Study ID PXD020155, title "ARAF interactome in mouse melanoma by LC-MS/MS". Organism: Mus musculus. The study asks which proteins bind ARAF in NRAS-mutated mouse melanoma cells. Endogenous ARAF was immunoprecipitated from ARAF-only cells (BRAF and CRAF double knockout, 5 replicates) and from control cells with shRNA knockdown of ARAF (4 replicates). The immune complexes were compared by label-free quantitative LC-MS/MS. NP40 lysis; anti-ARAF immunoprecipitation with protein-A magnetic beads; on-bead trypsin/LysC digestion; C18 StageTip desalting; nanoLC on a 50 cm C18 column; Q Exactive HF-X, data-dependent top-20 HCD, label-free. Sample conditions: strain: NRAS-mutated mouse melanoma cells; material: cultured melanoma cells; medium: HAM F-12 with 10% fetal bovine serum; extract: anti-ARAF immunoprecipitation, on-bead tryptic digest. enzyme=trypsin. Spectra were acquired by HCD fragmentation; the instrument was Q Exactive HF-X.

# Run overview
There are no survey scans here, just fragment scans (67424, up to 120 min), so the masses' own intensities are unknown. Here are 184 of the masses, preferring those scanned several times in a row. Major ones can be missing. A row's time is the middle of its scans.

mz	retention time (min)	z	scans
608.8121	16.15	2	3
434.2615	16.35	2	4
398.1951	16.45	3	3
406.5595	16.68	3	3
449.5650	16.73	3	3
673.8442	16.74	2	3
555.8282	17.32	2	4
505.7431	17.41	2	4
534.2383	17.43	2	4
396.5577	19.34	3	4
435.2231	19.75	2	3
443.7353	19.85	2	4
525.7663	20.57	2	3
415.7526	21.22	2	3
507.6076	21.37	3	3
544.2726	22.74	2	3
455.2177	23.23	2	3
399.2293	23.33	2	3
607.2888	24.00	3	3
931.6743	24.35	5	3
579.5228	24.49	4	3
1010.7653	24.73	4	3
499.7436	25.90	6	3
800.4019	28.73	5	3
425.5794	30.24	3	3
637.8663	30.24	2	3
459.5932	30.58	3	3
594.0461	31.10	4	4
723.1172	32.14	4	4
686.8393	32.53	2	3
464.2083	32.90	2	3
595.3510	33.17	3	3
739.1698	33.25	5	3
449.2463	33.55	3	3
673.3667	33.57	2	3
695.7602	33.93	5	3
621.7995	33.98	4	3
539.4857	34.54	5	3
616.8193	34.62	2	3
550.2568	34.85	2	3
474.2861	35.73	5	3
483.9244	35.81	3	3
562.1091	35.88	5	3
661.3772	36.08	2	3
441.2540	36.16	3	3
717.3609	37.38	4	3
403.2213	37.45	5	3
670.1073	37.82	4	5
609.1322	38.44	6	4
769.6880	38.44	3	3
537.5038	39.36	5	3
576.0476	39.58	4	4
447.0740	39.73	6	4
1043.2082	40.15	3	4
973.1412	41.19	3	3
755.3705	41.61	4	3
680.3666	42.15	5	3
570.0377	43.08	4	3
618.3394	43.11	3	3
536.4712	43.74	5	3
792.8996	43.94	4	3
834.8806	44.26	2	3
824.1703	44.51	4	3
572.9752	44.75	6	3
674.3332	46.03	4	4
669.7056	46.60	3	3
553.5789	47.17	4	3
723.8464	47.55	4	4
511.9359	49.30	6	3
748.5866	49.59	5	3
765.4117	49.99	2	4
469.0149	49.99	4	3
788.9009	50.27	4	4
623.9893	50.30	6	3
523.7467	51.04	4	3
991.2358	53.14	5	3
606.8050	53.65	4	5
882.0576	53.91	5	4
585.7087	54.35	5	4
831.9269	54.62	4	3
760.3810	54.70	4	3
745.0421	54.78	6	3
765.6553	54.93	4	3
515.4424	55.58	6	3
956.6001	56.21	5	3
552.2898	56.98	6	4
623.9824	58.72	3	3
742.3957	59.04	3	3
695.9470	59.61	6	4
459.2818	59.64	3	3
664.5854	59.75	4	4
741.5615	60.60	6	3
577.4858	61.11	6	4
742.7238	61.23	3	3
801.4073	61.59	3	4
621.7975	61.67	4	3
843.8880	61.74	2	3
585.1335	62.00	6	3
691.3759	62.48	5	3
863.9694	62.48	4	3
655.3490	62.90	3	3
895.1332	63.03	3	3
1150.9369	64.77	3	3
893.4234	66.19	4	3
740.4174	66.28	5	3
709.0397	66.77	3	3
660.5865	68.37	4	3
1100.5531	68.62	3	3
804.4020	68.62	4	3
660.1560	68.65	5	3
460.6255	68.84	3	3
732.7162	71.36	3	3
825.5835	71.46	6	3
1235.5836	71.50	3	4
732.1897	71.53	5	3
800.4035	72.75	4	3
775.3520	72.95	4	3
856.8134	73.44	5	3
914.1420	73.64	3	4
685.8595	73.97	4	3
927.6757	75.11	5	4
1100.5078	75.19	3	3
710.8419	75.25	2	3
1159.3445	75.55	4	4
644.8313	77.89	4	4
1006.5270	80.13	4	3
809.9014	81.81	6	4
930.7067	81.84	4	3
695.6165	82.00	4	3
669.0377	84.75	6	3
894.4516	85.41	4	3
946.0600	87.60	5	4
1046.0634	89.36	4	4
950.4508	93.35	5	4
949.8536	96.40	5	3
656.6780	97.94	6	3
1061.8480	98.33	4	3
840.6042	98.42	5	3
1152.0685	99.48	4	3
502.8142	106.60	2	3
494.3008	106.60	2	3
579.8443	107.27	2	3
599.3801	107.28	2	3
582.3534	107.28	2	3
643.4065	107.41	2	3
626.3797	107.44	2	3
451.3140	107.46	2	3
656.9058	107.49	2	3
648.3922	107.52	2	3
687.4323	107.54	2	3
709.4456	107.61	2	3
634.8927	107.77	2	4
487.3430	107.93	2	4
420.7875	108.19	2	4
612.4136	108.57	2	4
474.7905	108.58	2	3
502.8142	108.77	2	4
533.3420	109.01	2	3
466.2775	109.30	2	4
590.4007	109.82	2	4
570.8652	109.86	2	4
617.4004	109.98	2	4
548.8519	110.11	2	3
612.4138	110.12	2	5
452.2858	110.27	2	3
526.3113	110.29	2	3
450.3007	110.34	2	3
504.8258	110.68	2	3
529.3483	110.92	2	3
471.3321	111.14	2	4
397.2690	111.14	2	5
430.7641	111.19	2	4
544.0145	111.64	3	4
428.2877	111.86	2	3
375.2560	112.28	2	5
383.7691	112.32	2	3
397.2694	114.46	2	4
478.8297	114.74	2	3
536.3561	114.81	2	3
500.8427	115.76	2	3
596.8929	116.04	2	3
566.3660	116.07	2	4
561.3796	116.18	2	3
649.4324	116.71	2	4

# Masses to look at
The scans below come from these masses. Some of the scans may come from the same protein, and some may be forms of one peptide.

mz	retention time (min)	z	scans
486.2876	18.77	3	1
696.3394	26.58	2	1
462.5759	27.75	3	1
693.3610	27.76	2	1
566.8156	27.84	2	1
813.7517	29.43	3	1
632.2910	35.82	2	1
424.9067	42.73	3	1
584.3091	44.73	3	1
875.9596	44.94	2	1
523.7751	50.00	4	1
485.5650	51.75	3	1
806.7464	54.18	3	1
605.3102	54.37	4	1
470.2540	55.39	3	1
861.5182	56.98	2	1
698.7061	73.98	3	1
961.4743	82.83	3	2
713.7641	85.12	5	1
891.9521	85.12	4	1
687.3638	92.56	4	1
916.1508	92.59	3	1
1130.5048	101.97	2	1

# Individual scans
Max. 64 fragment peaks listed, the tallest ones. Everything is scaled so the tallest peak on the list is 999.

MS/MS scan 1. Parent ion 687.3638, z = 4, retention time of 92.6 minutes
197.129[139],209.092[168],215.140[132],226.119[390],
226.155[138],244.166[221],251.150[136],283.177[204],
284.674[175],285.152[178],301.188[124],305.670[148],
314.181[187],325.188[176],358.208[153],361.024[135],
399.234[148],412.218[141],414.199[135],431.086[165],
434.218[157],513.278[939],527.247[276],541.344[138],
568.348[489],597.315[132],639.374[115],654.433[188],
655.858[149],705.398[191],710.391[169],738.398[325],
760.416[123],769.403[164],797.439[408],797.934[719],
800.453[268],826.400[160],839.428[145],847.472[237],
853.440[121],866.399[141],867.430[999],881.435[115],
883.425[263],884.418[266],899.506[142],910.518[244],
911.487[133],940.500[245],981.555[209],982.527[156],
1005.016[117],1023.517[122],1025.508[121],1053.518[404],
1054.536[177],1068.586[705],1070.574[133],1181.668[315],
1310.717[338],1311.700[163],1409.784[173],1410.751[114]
Top candidate: RLENPQEWVGQVEISALSLMYRK
Match probability: 99%
From: OTU domain-containing protein 4 (Otud4, B2RRE7)
Peak annotations:
internal-PQ	226.119
b(5) 2+	305.670
b(3)	399.234
internal-GQVE	414.199
b(7) 2+	434.218
b(4)	513.278
y(4)	597.315
y(11) 2+	655.858
y(12) 2+	705.398
y(5)	710.391
b(6)	738.398
y(13)-H2O 2+	760.416
y(6)	797.439
y(14) 2+	797.934
y(15) 2+	847.472
b(7)	867.430
y(7)	910.518
y(16) 2+	940.500
y(8)	981.555
y(17) 2+	1005.016
b(8)	1053.518
y(9)	1068.586
y(10)	1181.668
y(11)	1310.717
y(12)	1409.784

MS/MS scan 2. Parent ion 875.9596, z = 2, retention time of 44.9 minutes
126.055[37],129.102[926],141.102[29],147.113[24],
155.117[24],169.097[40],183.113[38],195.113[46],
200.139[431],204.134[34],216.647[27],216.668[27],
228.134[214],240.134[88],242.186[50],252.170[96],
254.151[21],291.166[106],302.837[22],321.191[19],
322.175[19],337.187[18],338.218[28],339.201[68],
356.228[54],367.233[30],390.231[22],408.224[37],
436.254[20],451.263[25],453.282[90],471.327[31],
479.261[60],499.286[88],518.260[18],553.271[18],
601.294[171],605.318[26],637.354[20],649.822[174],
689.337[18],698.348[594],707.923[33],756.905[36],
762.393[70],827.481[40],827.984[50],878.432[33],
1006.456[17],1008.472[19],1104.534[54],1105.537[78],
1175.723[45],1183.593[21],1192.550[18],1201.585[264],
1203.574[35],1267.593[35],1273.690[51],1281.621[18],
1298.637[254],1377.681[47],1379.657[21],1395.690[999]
Top candidate: NLKPPPPESWNTVSGK
Match probability: 99%
From: OTU domain-containing protein 4 (Otud4, B2RRE7)
Peak annotations:
y(1)-H2O	129.102
y(1)	147.113
internal-PP	195.113
a(2)	200.139
y(2)	204.134
b(2)	228.134
internal-LK	242.186
y(3)	291.166
b(3)-H2O	338.218
b(3)-NH3	339.201
b(3)	356.228
y(4)	390.231
b(4)-NH3	436.254
b(4)	453.282
internal-PPPPE	518.260
y(11) 2+	601.294
y(6)	605.318
y(12) 2+	649.822
y(13)-H2O 2+	689.337
y(13) 2+	698.348
y(14) 2+	762.393
y(8)	878.432
y(10)	1104.534
y(11)	1201.585
y(12)-NH3	1281.621
y(12)	1298.637
y(13)-H2O	1377.681
y(13)	1395.690

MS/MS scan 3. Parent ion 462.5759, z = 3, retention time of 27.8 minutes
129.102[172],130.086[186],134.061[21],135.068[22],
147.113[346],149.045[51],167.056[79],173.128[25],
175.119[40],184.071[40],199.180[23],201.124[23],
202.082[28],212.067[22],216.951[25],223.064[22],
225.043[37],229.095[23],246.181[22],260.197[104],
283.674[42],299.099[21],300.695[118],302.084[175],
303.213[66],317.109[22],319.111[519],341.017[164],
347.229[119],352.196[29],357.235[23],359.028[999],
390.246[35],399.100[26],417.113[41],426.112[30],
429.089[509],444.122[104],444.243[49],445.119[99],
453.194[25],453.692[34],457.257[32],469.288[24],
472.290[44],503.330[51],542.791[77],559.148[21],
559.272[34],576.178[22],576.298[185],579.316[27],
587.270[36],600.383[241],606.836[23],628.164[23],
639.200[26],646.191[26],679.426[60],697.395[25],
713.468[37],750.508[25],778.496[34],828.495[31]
Top candidate: NNGNSADLPLSRK
Match probability: 99%
From: OTU domain-containing protein 4 (Otud4, B2RRE7)
Peak annotations:
y(1)-H2O	129.102
y(1)-NH3	130.086
y(1)	147.113
b(2)-NH3	212.067
b(2)	229.095
y(5) 2+	300.695
y(2)	303.213
y(6) 2+	357.235
y(3)	390.246
y(4)	503.330
y(11) 2+	579.316
y(5)	600.383
y(6)	713.468
y(7)	828.495

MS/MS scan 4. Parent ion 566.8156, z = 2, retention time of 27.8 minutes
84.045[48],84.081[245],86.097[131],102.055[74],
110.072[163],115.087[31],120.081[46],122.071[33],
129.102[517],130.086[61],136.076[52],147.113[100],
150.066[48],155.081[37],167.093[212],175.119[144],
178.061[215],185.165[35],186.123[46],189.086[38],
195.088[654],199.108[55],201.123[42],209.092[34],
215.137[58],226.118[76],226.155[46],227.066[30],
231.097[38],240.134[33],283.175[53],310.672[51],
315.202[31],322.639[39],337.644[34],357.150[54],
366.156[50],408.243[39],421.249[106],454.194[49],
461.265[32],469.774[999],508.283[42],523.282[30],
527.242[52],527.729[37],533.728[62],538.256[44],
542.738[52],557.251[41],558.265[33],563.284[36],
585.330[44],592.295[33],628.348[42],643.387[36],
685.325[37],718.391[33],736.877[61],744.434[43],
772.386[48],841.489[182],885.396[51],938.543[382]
Top candidate: GHPPTQILNR
Match probability: 99%
From: OTU domain-containing protein 4 (Otud4, B2RRE7)
Peak annotations:
imm Q-NH3	84.045
imm L/I	86.097
imm H	110.072
a(2)	167.093
y(1)	175.119
b(2)	195.088
internal-PT	199.108
y(7) 2+	421.249
y(8)-NH3 2+	461.265
y(8) 2+	469.774
y(5)	643.387
y(6)	744.434
y(7)	841.489
y(8)	938.543

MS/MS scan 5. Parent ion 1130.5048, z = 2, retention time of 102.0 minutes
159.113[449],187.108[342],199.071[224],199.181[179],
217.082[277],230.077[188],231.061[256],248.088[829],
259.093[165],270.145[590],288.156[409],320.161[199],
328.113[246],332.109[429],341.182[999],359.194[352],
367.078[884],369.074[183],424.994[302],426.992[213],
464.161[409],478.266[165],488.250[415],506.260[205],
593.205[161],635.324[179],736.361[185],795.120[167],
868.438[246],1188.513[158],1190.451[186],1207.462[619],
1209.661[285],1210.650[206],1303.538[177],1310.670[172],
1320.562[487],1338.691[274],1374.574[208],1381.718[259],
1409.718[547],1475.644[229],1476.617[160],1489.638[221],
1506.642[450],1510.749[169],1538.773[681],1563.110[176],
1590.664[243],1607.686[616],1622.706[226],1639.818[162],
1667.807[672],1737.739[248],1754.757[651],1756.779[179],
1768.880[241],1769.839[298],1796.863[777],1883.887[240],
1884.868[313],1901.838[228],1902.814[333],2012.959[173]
Top candidate: SVTAFFTWLREAEEESEDN
Match probability: 99%
From: Eukaryotic translation initiation factor 4 gamma 3 (Eif4g3, Q80XI3)
Peak annotations:
a(2)	159.113
b(2)	187.108
internal-ES-H2O	199.071
internal-ES	217.082
y(2)-H2O	230.077
y(2)-NH3	231.061
y(2)	248.088
internal-EE	259.093
b(3)-H2O	270.145
b(3)	288.156
internal-TAF	320.161
internal-SED	332.109
b(4)-H2O	341.182
b(4)	359.194
y(4)	464.161
a(5)	478.266
b(5)-H2O	488.250
b(5)	506.260
y(5)	593.205
b(6)-H2O	635.324
b(7)-H2O	736.361
y(10)-NH3	1190.451
y(10)	1207.462
b(10)	1209.661
y(11)-NH3	1303.538
y(11)	1320.562
b(11)	1338.691
b(12)	1409.718
y(12)	1506.642
b(13)	1538.773
y(13)-NH3	1590.664
y(13)	1607.686
a(14)	1639.818
b(14)	1667.807
y(14)-NH3	1737.739
y(14)	1754.757
b(15)	1796.863
b(16)	1883.887
y(15)	1901.838
b(17)	2012.959

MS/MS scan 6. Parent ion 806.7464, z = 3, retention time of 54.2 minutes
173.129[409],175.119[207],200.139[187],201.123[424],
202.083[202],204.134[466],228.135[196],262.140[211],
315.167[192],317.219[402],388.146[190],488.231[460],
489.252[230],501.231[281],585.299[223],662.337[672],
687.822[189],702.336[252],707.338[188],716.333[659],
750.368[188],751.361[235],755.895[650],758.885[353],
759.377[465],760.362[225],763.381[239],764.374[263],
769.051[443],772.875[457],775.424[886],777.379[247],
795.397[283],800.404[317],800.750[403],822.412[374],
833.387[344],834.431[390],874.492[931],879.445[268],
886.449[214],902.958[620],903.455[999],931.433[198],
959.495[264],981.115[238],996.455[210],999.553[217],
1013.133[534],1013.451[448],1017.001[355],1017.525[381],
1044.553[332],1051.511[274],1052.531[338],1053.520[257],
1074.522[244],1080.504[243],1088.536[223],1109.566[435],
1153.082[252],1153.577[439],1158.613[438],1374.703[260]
Top candidate: LSNADIHGVHSENGLVLSEELGK
Match probability: 99%
From: OTU domain-containing protein 4 (Otud4, B2RRE7)
Peak annotations:
a(2)	173.129
b(2)	201.123
internal-SN	202.083
y(2)	204.134
b(3)	315.167
y(3)	317.219
internal-SNAD	388.146
b(5)	501.231
y(6)	662.337
b(13) 2+	687.822
b(14)-H2O 2+	707.338
b(14) 2+	716.333
b(7)	751.361
b(15)-NH3 2+	764.374
y(22) 3+	769.051
b(15) 2+	772.875
y(7)	775.424
p-H2O 3+	800.750
b(16) 2+	822.412
y(16) 2+	834.431
y(8)	874.492
y(17) 2+	902.958
y(17) 2+ M+1	903.455
y(18) 2+	959.495
y(19) 2+	1017.001
b(20) 2+	1051.511
y(20) 2+	1052.531
y(21) 2+	1109.566
y(22) 2+	1153.082
y(22) 2+ M+1	1153.577
y(11)	1158.613
y(13)	1374.703

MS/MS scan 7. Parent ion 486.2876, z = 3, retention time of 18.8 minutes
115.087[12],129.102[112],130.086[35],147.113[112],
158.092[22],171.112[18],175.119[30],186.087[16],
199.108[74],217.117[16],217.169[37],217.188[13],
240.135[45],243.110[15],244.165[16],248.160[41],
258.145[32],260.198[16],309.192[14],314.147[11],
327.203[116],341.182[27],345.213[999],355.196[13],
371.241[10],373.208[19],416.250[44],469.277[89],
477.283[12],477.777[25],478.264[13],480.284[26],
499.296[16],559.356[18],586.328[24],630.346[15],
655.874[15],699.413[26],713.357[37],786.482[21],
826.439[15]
Top candidate: RTIQSLKEKPEK
Match probability: 99%
From: OTU domain-containing protein 4 (Otud4, B2RRE7)
Peak annotations:
y(1)-H2O	129.102
y(1)-NH3	130.086
y(1)	147.113
y(2)-H2O	258.145
y(3)-H2O	355.196
b(3)	371.241
y(3)	373.208
p-H2O 3+	480.284
b(4)	499.296
b(5)	586.328
y(5)	630.346
b(11) 2+	655.874
b(6)	699.413
Looks chimeric with: NAGAVIGKGGK (2+, m/z 486.29): b(2) 186.087, b(3) 243.110, b(4) 314.147, y(6) 559.356, y(9) 786.482

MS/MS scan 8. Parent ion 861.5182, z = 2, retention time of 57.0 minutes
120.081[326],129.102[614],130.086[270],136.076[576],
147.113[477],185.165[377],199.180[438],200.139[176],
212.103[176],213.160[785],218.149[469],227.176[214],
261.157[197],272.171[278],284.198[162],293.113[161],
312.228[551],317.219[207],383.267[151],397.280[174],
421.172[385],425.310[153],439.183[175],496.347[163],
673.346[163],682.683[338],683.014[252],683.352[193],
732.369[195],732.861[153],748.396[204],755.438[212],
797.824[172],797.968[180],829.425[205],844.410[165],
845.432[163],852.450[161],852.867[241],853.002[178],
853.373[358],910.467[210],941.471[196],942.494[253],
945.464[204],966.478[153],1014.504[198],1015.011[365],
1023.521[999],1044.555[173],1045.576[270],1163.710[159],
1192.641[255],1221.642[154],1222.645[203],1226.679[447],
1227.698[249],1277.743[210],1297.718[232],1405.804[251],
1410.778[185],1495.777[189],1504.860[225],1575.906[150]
Top candidate: VLVLAPTRELANQVAK
Match probability: 99%
From: ATP-dependent RNA helicase DDX50 (Ddx50, Q99MJ9)
Peak annotations:
y(1)-H2O	129.102
y(1)-NH3	130.086
y(1)	147.113
a(2)	185.165
y(2)-H2O	200.139
b(2)	213.160
y(2)	218.149
internal-VLA	284.198
b(3)	312.228
y(3)	317.219
internal-LVLA	397.280
b(4)	425.310
b(5)	496.347
y(14) 2+	755.438
p-NH3 2+	853.002
b(11)	1163.710
y(11)	1226.679
b(12)	1277.743
y(12)	1297.718
b(13)	1405.804
b(14)	1504.860
b(15)	1575.906

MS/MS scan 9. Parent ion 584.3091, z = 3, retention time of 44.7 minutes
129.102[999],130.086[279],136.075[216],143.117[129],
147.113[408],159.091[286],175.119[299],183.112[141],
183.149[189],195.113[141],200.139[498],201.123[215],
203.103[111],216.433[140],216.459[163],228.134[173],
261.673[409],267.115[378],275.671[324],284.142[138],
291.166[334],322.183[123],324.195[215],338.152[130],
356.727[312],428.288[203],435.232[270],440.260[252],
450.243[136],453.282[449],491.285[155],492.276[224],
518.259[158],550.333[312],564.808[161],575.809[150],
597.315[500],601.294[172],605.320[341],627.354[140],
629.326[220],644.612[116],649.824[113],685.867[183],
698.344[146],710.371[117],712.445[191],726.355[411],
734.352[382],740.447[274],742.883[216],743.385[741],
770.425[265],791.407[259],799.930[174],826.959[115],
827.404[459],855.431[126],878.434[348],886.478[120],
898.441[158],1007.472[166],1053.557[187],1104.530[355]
The same neutral mass as scan 2, in a different charge state and at about the same time. Recurring here: that scan's y(1), y(3), y(6), y(8), y(10), y(11) 2+, y(12) 2+ and y(13) 2+.
Top candidate: NLKPPPPESWNTVSGK
Match probability: 99%
From: OTU domain-containing protein 4 (Otud4, B2RRE7)
Peak annotations:
y(1)-H2O	129.102
y(1)-NH3	130.086
y(1)	147.113
imm W	159.091
a(2)	200.139
b(2)	228.134
b(5) 2+	275.671
y(3)	291.166
b(6) 2+	324.195
b(4)	453.282
y(5)	491.285
internal-PPPPE	518.259
b(5)	550.333
y(11) 2+	601.294
y(6)	605.320
y(12) 2+	649.824
y(13) 2+	698.344
y(7)	791.407
y(8)	878.434
y(9)	1007.472
y(10)	1104.530

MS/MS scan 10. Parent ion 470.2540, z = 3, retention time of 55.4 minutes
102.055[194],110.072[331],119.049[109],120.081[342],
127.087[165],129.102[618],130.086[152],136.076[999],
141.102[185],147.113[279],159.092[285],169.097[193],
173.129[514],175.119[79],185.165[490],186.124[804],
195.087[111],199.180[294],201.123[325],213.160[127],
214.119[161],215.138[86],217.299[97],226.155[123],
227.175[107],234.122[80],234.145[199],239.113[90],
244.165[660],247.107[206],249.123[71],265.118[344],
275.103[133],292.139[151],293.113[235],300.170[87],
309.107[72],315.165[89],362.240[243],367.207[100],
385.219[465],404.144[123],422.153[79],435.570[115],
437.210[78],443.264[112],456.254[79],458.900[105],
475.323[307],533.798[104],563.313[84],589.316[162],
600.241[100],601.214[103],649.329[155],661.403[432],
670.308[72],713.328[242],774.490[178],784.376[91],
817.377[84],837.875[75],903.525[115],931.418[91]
Top candidate: NVEYEIWLKSK
Match probability: 99%
From: OTU domain-containing protein 4 (Otud4, B2RRE7)
Peak annotations:
imm E	102.055
y(1)-H2O	129.102
y(1)-NH3	130.086
imm Y	136.076
y(1)	147.113
imm W	159.092
a(2)	186.124
b(2)	214.119
y(2)	234.145
a(3)	315.165
y(3)	362.240
internal-EYE-H2O	404.144
internal-EYE	422.153
y(7)-H2O 2+	443.264
y(4)	475.323
y(8) 2+	533.798
y(9)-H2O 2+	589.316
y(5)	661.403
y(6)	774.490
y(7)	903.525

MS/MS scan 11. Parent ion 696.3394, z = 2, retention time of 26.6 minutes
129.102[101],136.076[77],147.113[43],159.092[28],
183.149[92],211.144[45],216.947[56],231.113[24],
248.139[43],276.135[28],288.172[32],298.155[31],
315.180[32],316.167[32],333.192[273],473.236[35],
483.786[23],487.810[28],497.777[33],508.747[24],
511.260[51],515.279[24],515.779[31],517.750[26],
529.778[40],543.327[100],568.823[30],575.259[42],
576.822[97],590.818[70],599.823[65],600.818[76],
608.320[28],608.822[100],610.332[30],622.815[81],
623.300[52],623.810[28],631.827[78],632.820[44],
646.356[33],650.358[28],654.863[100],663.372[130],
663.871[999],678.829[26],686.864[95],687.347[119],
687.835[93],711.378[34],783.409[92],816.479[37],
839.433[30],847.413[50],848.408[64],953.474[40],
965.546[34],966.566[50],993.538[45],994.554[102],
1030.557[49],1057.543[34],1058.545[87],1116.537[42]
Top candidate: QFYNQTYGSRK
Match probability: 90%
From: OTU domain-containing protein 4 (Otud4, B2RRE7)
Peak annotations:
y(1)-H2O	129.102
imm Y	136.076
y(1)	147.113
a(2)	248.139
b(2)	276.135
y(5)	610.332
y(10)-H2O 2+	623.300
p-H2O 2+	687.347
p-NH3 2+	687.835
y(6)	711.378
y(7)	839.433
y(8)	953.474
y(9)	1116.537

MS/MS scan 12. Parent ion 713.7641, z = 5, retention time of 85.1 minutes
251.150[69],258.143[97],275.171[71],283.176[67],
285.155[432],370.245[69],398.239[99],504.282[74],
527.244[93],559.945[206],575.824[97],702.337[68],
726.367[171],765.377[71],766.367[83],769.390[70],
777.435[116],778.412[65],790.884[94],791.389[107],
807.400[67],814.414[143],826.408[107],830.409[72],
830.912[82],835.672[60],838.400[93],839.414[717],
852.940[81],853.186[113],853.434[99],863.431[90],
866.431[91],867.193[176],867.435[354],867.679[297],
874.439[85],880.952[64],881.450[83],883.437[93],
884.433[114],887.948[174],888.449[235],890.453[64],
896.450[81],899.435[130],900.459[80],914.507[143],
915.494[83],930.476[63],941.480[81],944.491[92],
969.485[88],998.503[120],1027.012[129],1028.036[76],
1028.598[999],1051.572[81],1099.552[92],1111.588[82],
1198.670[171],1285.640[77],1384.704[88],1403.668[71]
Top candidate: VGALWREADLSWKDFLPEGEDVHHFLLEQK
Match probability: 90%
From: Eukaryotic translation initiation factor 4 gamma 3 (Eif4g3, Q80XI3)
Peak annotations:
y(2)-NH3	258.143
y(2)	275.171
internal-KDFL	504.282
y(14) 3+	559.945
y(9) 2+	575.824
y(12) 2+	726.367
y(13) 2+	790.884
y(13) 2+ M+1	791.389
b(14) 2+	814.414
y(14)-H2O 2+	830.409
y(14)-H2O 2+ M+1	830.912
y(14) 2+	839.414
b(23) 3+	884.433
b(15) 2+	887.948
b(15) 2+ M+1	888.449
y(7)	914.507
b(16) 2+	944.491
y(16) 2+	969.485
b(9)	998.503
y(17) 2+	1027.012
y(8)	1051.572
b(10)	1111.588
b(12)	1384.704

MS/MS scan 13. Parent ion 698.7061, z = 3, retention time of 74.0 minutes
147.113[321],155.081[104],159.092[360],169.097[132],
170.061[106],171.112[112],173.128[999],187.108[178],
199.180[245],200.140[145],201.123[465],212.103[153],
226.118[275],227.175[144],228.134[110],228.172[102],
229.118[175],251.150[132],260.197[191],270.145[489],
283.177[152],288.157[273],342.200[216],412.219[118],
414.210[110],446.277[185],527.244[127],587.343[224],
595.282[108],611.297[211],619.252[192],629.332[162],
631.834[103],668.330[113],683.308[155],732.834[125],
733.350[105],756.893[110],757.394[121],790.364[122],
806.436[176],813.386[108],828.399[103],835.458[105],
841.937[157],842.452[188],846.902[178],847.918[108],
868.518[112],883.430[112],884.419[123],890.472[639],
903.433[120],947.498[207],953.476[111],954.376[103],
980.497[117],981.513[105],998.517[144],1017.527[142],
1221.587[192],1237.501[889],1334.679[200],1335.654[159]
Top candidate: SLNPAVYRNVEYEIWLK
Match probability: 99%
From: OTU domain-containing protein 4 (Otud4, B2RRE7)
Peak annotations:
y(1)	147.113
imm W	159.092
a(2)	173.128
b(2)	201.123
y(2)	260.197
b(4)	412.219
y(3)	446.277
y(11) 2+	756.893
y(11) 2+ M+1	757.394
y(12) 2+	806.436
y(13) 2+	841.937
y(14) 2+	890.472
y(15) 2+	947.498
y(7)	980.497
b(9)-NH3	998.517

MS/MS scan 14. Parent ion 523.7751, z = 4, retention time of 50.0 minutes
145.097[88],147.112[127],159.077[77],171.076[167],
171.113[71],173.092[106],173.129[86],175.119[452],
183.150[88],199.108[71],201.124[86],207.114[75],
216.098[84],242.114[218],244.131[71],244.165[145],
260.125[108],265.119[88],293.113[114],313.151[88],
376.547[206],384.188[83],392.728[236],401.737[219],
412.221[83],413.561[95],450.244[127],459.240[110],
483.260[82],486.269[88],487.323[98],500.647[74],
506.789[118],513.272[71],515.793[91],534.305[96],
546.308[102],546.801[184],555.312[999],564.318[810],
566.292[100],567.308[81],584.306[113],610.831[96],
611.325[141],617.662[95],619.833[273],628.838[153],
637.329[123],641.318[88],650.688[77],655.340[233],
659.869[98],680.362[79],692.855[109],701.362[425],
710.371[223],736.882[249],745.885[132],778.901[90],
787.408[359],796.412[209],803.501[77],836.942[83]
Top candidate: AATSAVTAYEPLDSLDRRR
Match probability: 99%
From: RNA-binding protein 15 (Rbm15, Q0VBL3)
Peak annotations:
internal-AT-CO	145.097
internal-SA	159.077
internal-AV	171.113
internal-AT	173.092
internal-VT-CO	173.129
y(1)	175.119
internal-VT	201.124
internal-ATS-H2O	242.114
b(3)	244.131
y(3) 2+	244.165
internal-ATS	260.125
internal-YE-CO	265.119
internal-YE	293.113
b(4)-H2O	313.151
y(9) 3+	376.547
b(5)-H2O	384.188
y(6)-H2O 2+	392.728
y(6) 2+	401.737
y(7)-H2O 2+	450.244
b(6)-H2O	483.260
y(3)	487.323
y(8)-H2O 2+	506.789
y(8) 2+	515.793
y(9)-H2O 2+	555.312
y(9) 2+	564.318
b(7)-H2O	584.306
y(10)-H2O 2+	619.833
y(10) 2+	628.838
internal-PLDSLD	641.318
b(8)-H2O	655.340
y(11)-H2O 2+	701.362
y(11) 2+	710.371
y(12)-H2O 2+	736.882
y(12) 2+	745.885
y(13)-H2O 2+	787.408
y(13) 2+	796.412
y(14)-H2O 2+	836.942

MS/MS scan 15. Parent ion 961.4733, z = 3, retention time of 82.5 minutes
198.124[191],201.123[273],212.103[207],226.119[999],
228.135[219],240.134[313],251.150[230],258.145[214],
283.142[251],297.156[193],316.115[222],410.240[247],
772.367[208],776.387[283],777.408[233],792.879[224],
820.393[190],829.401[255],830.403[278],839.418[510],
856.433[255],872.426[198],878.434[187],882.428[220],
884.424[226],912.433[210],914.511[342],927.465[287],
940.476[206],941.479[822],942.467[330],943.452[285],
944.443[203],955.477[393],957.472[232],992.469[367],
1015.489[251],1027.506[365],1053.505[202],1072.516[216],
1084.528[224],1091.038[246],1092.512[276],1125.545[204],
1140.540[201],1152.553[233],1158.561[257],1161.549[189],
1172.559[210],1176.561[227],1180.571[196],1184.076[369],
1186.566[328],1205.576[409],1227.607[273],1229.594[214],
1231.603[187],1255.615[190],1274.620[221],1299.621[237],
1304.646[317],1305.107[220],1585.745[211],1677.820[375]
Against scan 12, this peptide measures about 682.39 Da lighter. Shared peaks include scan 12's y(7) and y(14) 2+. Shifted by that mass: scan 12's b(9) to 316.115 (b(3) here).
Top candidate: EADLSWKDFLPEGEDVHHFLLEQK
Match probability: 90%
From: Eukaryotic translation initiation factor 4 gamma 3 (Eif4g3, Q80XI3)
Peak annotations:
y(2)-NH3	258.145
b(3)	316.115
b(7)	830.403
y(14) 2+	839.418
y(21) 3+	856.433
y(7)	914.511
p-H2O 3+	955.477
y(18) 2+	1091.038
b(9)	1092.512
y(19) 2+	1184.076
b(10)	1205.576
y(20) 2+	1227.607
b(21)-NH3 2+	1231.603
b(22) 2+	1304.646
y(14)	1677.820

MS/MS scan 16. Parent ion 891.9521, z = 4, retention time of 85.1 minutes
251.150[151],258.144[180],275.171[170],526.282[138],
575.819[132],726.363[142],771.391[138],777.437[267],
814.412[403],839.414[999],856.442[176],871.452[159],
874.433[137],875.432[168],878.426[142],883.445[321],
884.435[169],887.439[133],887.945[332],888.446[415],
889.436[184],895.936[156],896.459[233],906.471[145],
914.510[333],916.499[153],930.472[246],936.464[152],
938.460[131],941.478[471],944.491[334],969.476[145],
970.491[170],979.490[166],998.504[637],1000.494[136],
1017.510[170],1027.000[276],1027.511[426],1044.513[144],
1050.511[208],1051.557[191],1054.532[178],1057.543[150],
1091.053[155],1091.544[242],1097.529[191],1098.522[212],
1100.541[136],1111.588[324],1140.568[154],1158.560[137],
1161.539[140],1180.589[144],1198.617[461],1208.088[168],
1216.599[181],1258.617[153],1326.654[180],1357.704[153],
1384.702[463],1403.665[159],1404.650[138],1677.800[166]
The same neutral mass as scan 12, in a different charge state and at about the same time. The peaks in common include that scan's y(2), y(7), y(8), y(9) 2+, y(12) 2+, y(14) 2+, y(16) 2+ and y(17) 2+.
Top candidate: VGALWREADLSWKDFLPEGEDVHHFLLEQK
Match probability: 99%
From: Eukaryotic translation initiation factor 4 gamma 3 (Eif4g3, Q80XI3)
Peak annotations:
y(2)-NH3	258.144
y(2)	275.171
y(8) 2+	526.282
y(9) 2+	575.819
y(12) 2+	726.363
y(6)	777.437
b(14) 2+	814.412
y(14) 2+	839.414
y(21) 3+	856.442
b(23) 3+	884.435
p-H2O 4+	887.439
b(15) 2+	887.945
b(15) 2+ M+1	888.446
y(7)	914.510
b(16) 2+	944.491
y(16) 2+	969.476
b(9)	998.504
y(17) 2+	1027.000
y(8)	1051.557
b(27) 3+	1054.532
b(18) 2+	1057.543
y(18) 2+	1091.053
b(28) 3+	1097.529
b(10)	1111.588
b(11)-H2O	1180.589
b(11)	1198.617
b(21) 2+	1208.088
b(12)	1384.702
y(14)	1677.800

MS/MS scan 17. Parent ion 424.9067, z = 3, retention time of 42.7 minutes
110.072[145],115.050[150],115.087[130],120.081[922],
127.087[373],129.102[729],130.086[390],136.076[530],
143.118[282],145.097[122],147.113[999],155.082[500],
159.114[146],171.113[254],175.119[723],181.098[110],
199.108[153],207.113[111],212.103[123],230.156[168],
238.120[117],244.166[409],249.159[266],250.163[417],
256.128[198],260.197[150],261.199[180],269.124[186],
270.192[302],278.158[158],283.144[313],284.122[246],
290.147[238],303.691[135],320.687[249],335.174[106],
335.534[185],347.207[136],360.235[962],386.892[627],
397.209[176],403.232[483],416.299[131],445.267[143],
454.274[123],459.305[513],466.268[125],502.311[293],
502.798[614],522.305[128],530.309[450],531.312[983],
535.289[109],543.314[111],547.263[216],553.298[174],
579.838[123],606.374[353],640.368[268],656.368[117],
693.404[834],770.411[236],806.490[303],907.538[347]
Top candidate: GGPGPTLSFVGKR
Match probability: 99%
From: Telomerase RNA component interacting RNase (Trir, Q9D735)
Peak annotations:
b(2)	115.050
imm F	120.081
y(1)	175.119
b(3)	212.103
y(4) 2+	230.156
internal-GPT-H2O	238.120
internal-GPT	256.128
b(4)	269.124
y(5) 2+	303.691
y(6) 2+	347.207
y(3)	360.235
y(11) 3+	386.892
y(8)-H2O 2+	445.267
y(8) 2+	454.274
y(4)	459.305
internal-PGPTL	466.268
y(9) 2+	502.798
y(10)-H2O 2+	522.305
y(10) 2+	531.312
internal-PGPTLS	553.298
y(11) 2+	579.838
y(5)	606.374
y(6)	693.404
y(7)	806.490
y(8)	907.538

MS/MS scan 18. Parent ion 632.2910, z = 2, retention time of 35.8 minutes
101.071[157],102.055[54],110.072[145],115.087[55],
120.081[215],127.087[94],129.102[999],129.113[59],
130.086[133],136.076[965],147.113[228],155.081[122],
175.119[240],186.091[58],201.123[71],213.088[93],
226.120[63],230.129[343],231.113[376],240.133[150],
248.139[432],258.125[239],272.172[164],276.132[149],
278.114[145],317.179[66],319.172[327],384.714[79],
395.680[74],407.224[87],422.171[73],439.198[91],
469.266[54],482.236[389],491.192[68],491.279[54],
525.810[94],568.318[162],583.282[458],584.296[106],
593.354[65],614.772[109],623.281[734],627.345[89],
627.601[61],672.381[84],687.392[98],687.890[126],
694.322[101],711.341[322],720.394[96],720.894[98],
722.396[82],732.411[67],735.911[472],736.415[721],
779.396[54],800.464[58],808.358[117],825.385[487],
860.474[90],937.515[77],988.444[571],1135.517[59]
Against scan 11, this peptide measures about 128.10 Da lighter. Shared peaks include scan 11's b(2). Shifted by that mass: scan 11's y(5) to 482.236 (y(4) here), y(6) to 583.282 (y(5) here), y(7) to 711.341 (y(6) here), y(8) to 825.385 (y(7) here), y(9) to 988.444 (y(8) here).
Top candidate: QFYNQTYGSR
Match probability: 99%
From: OTU domain-containing protein 4 (Otud4, B2RRE7)
Peak annotations:
a(1)	101.071
imm F	120.081
imm R	129.113
imm Y	136.076
y(1)	175.119
a(2)	248.139
b(2)-H2O	258.125
b(2)	276.132
internal-YN	278.114
y(3)	319.172
b(3)-NH3	422.171
b(3)	439.198
y(4)	482.236
y(5)	583.282
p-H2O 2+	623.281
y(6)-NH3	694.322
y(6)	711.341
y(7)-NH3	808.358
y(7)	825.385
y(8)	988.444
y(9)	1135.517

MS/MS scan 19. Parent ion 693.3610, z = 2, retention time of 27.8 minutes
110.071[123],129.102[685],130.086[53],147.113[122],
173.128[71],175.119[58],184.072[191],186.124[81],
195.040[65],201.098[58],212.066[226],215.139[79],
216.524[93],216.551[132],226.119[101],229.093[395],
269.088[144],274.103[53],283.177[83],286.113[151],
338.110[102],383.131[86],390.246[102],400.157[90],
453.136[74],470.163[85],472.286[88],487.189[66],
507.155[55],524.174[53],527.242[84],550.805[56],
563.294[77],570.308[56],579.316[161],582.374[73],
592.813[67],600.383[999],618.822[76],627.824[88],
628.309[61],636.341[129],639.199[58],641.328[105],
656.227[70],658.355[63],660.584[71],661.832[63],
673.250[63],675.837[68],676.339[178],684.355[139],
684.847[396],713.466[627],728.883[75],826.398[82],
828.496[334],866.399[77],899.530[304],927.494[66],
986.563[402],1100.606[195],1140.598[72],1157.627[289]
The same neutral mass as scan 3, at another charge and at about the same time. Shared peaks include that scan's b(2), y(1), y(3), y(5), y(6), y(7) and y(11) 2+.
Top candidate: NNGNSADLPLSRK
Match probability: 99%
From: OTU domain-containing protein 4 (Otud4, B2RRE7)
Peak annotations:
y(1)-H2O	129.102
y(1)-NH3	130.086
y(1)	147.113
a(2)	201.098
b(2)-NH3	212.066
b(2)	229.093
b(3)-NH3	269.088
internal-SAD	274.103
b(3)	286.113
b(4)-NH3	383.131
y(3)	390.246
b(4)	400.157
b(5)-NH3	470.163
b(5)	487.189
y(10) 2+	550.805
y(11)-H2O 2+	570.308
y(11) 2+	579.316
y(5)-H2O	582.374
y(5)	600.383
y(12)-NH3 2+	627.824
y(12) 2+	636.341
b(7)-NH3	656.227
b(7)	673.250
p-H2O 2+	684.355
p-NH3 2+	684.847
y(6)	713.466
y(7)	828.496
y(8)	899.530
y(9)	986.563
y(10)	1100.606
y(11)-NH3	1140.598
y(11)	1157.627

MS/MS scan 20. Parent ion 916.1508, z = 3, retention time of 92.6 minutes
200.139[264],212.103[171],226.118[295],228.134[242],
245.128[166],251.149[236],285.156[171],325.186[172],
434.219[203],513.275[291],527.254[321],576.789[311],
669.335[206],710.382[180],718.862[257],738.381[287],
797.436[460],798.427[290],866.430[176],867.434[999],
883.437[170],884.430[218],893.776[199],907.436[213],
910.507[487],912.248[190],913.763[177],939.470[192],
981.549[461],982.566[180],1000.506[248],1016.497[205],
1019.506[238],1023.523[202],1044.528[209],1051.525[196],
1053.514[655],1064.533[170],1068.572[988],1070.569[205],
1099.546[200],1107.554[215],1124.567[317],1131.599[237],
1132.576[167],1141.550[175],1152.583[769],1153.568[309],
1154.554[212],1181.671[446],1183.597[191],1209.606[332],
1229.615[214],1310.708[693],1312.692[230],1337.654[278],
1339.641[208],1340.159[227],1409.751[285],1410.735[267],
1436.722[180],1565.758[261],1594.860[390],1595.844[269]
Same neutral mass as scan 1, at another charge and at about the same time. Recurring here: scan 1's b(7) 2+, b(8), y(6), y(7), y(8), y(9), y(10) and y(11).
Top candidate: RLENPQEWVGQVEISALSLMYRK
Match probability: 99%
From: OTU domain-containing protein 4 (Otud4, B2RRE7)
Peak annotations:
internal-QV-CO	200.139
internal-NP	212.103
internal-PQ	226.118
internal-QV	228.134
internal-LM	245.128
internal-VGQ	285.156
b(7) 2+	434.219
b(4)	513.275
b(8) 2+	527.254
b(9) 2+	576.789
b(11) 2+	669.335
b(12) 2+	718.862
b(6)	738.381
y(6)	797.436
b(7)	867.434
b(15) 2+	883.437
y(7)	910.507
y(8)	981.549
b(8)	1053.514
y(9)	1068.572
b(20)-NH3 2+	1132.576
b(9)	1152.583
y(10)	1181.671
b(10)	1209.606
y(11)	1310.708
b(11)	1337.654
b(12)	1436.722
b(13)	1565.758
y(14)	1594.860

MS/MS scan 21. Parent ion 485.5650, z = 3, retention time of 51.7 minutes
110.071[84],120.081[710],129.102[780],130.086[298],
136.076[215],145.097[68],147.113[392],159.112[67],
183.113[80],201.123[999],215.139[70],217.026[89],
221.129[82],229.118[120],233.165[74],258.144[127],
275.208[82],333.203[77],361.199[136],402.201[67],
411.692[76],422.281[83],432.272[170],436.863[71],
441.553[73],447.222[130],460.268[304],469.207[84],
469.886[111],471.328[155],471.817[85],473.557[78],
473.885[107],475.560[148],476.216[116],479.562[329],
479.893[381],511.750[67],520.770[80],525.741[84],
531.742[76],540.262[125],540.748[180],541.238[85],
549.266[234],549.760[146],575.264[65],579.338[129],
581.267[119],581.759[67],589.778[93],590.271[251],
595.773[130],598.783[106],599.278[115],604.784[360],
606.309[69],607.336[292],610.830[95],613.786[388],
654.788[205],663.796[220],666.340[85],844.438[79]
Top candidate: YLQVECDTQVEK
Match probability: 80%
From: Conserved oligomeric Golgi complex subunit 4 (Cog4, Q8R1U1), if the peptide is right
Peak annotations:
y(1)-H2O	129.102
y(1)-NH3	130.086
imm Y	136.076
y(1)	147.113
y(2)-H2O	258.144
y(7) 2+	411.692
y(8) 2+	476.216
p-H2O 3+	479.562
p-NH3 3+	479.893
y(9) 2+	525.741
y(10)-NH3 2+	581.267
y(10) 2+	589.778

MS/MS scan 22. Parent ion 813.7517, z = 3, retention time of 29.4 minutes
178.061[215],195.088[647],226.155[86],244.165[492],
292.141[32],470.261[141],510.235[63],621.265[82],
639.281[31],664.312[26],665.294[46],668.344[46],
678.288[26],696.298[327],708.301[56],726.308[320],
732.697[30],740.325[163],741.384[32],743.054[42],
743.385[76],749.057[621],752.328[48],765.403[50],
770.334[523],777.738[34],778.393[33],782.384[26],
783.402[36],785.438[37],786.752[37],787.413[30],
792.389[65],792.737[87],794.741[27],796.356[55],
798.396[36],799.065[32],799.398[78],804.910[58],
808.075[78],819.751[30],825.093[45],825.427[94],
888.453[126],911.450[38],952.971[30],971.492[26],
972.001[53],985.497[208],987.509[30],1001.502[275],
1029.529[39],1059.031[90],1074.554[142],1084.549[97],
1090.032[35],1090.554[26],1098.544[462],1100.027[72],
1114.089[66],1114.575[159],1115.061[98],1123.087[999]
Against scan 4, the neutral mass is about 1306.62 Da heavier. The peaks in common include that scan's b(2). Shifted by that mass, divided by the ion's charge: that scan's y(7) 2+ to 1074.554 (y(19) 2+ here), y(8) 2+ to 1123.087 (y(20) 2+ here).
Top candidate: GHPPTQILNREREPGSAEPEPK
Match probability: 90%
From: OTU domain-containing protein 4 (Otud4, B2RRE7)
Peak annotations:
b(2)	195.088
y(2)-H2O	226.155
y(2)	244.165
b(3)	292.141
y(4)	470.261
y(20) 3+	749.057
y(21) 3+	794.741
y(14) 2+	798.396
b(14)-NH3 2+	804.910
p-NH3 3+	808.075
y(9)	911.450
b(18) 2+	985.497
y(19) 2+	1074.554
b(20)-NH3 2+	1090.032
b(20) 2+	1098.544
y(20)-H2O 2+	1114.089
y(20)-NH3 2+	1114.575
y(20) 2+	1123.087

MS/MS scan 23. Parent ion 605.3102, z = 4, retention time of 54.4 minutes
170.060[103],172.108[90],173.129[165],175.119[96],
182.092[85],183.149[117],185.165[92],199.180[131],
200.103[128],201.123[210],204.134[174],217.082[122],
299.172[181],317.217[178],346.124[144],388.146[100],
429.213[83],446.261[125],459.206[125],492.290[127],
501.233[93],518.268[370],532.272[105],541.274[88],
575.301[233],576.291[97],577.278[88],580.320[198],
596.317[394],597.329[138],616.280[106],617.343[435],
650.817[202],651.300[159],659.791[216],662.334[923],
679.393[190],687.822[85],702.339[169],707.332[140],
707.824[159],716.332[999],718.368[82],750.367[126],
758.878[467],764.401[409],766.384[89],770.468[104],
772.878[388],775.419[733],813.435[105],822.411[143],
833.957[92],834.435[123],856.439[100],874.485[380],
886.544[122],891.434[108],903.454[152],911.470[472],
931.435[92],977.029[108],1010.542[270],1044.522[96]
Same neutral mass as scan 6, at another charge and at about the same time. The peaks in common include scan 6's b(15) 2+, b(16) 2+, y(2), y(3), y(6), y(7), y(8) and y(16) 2+.
Top candidate: LSNADIHGVHSENGLVLSEELGK
Match probability: 99%
From: OTU domain-containing protein 4 (Otud4, B2RRE7)
Peak annotations:
a(2)	173.129
b(2)	201.123
y(2)	204.134
internal-SE	217.082
y(3)	317.217
internal-SEE	346.124
internal-SNAD	388.146
y(4)	446.261
internal-LSEE	459.206
b(5)	501.233
y(5)	575.301
y(6)	662.334
b(13) 2+	687.822
b(14)-H2O 2+	707.332
b(14)-NH3 2+	707.824
b(14) 2+	716.332
b(15) 2+	772.878
y(7)	775.419
b(16) 2+	822.411
y(16) 2+	834.435
y(8)	874.485
b(10)	1044.522

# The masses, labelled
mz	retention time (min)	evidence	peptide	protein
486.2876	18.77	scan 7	RTIQSLKEKPEK	Otud4
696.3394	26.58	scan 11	QFYNQTYGSRK	Otud4
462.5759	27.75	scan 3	NNGNSADLPLSRK	Otud4
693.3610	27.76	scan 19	NNGNSADLPLSRK	Otud4
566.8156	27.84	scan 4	GHPPTQILNR	Otud4
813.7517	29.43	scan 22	GHPPTQILNREREPGSAEPEPK	Otud4
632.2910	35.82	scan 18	QFYNQTYGSR	Otud4
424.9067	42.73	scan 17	GGPGPTLSFVGKR	Trir
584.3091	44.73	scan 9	NLKPPPPESWNTVSGK	Otud4
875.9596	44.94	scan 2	NLKPPPPESWNTVSGK	Otud4
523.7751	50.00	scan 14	AATSAVTAYEPLDSLDRRR	Rbm15
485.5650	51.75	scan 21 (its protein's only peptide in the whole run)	YLQVECDTQVEK (uncertain)	Cog4, if the peptide is right (rests on one peptide)
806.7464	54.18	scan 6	LSNADIHGVHSENGLVLSEELGK	Otud4
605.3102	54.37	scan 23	LSNADIHGVHSENGLVLSEELGK	Otud4
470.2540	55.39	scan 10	NVEYEIWLKSK	Otud4
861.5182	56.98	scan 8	VLVLAPTRELANQVAK	Ddx50
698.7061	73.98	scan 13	SLNPAVYRNVEYEIWLK	Otud4
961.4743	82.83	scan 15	EADLSWKDFLPEGEDVHHFLLEQK	Eif4g3
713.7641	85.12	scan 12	VGALWREADLSWKDFLPEGEDVHHFLLEQK	Eif4g3
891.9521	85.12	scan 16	VGALWREADLSWKDFLPEGEDVHHFLLEQK	Eif4g3
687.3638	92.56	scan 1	RLENPQEWVGQVEISALSLMYRK	Otud4
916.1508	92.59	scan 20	RLENPQEWVGQVEISALSLMYRK	Otud4
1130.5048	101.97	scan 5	SVTAFFTWLREAEEESEDN	Eif4g3

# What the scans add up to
- Scans 1, 2, 3, 4, 6, 7, 9, 10, 11, 13, 18, 19, 20, 22 and 23: 11 peptides of OTU domain-containing protein 4 (Otud4, B2RRE7). These scans cover residues 93-115, 232-244, 248-266, 299-321, 327-342, 955-988 and 1034-1044 of its 1107 residues.
- Scans 5, 12, 15 and 16: 3 peptides of Eukaryotic translation initiation factor 4 gamma 3 (Eif4g3, Q80XI3). These scans cover residues 1366-1395 and 1561-1579 of its 1579 residues.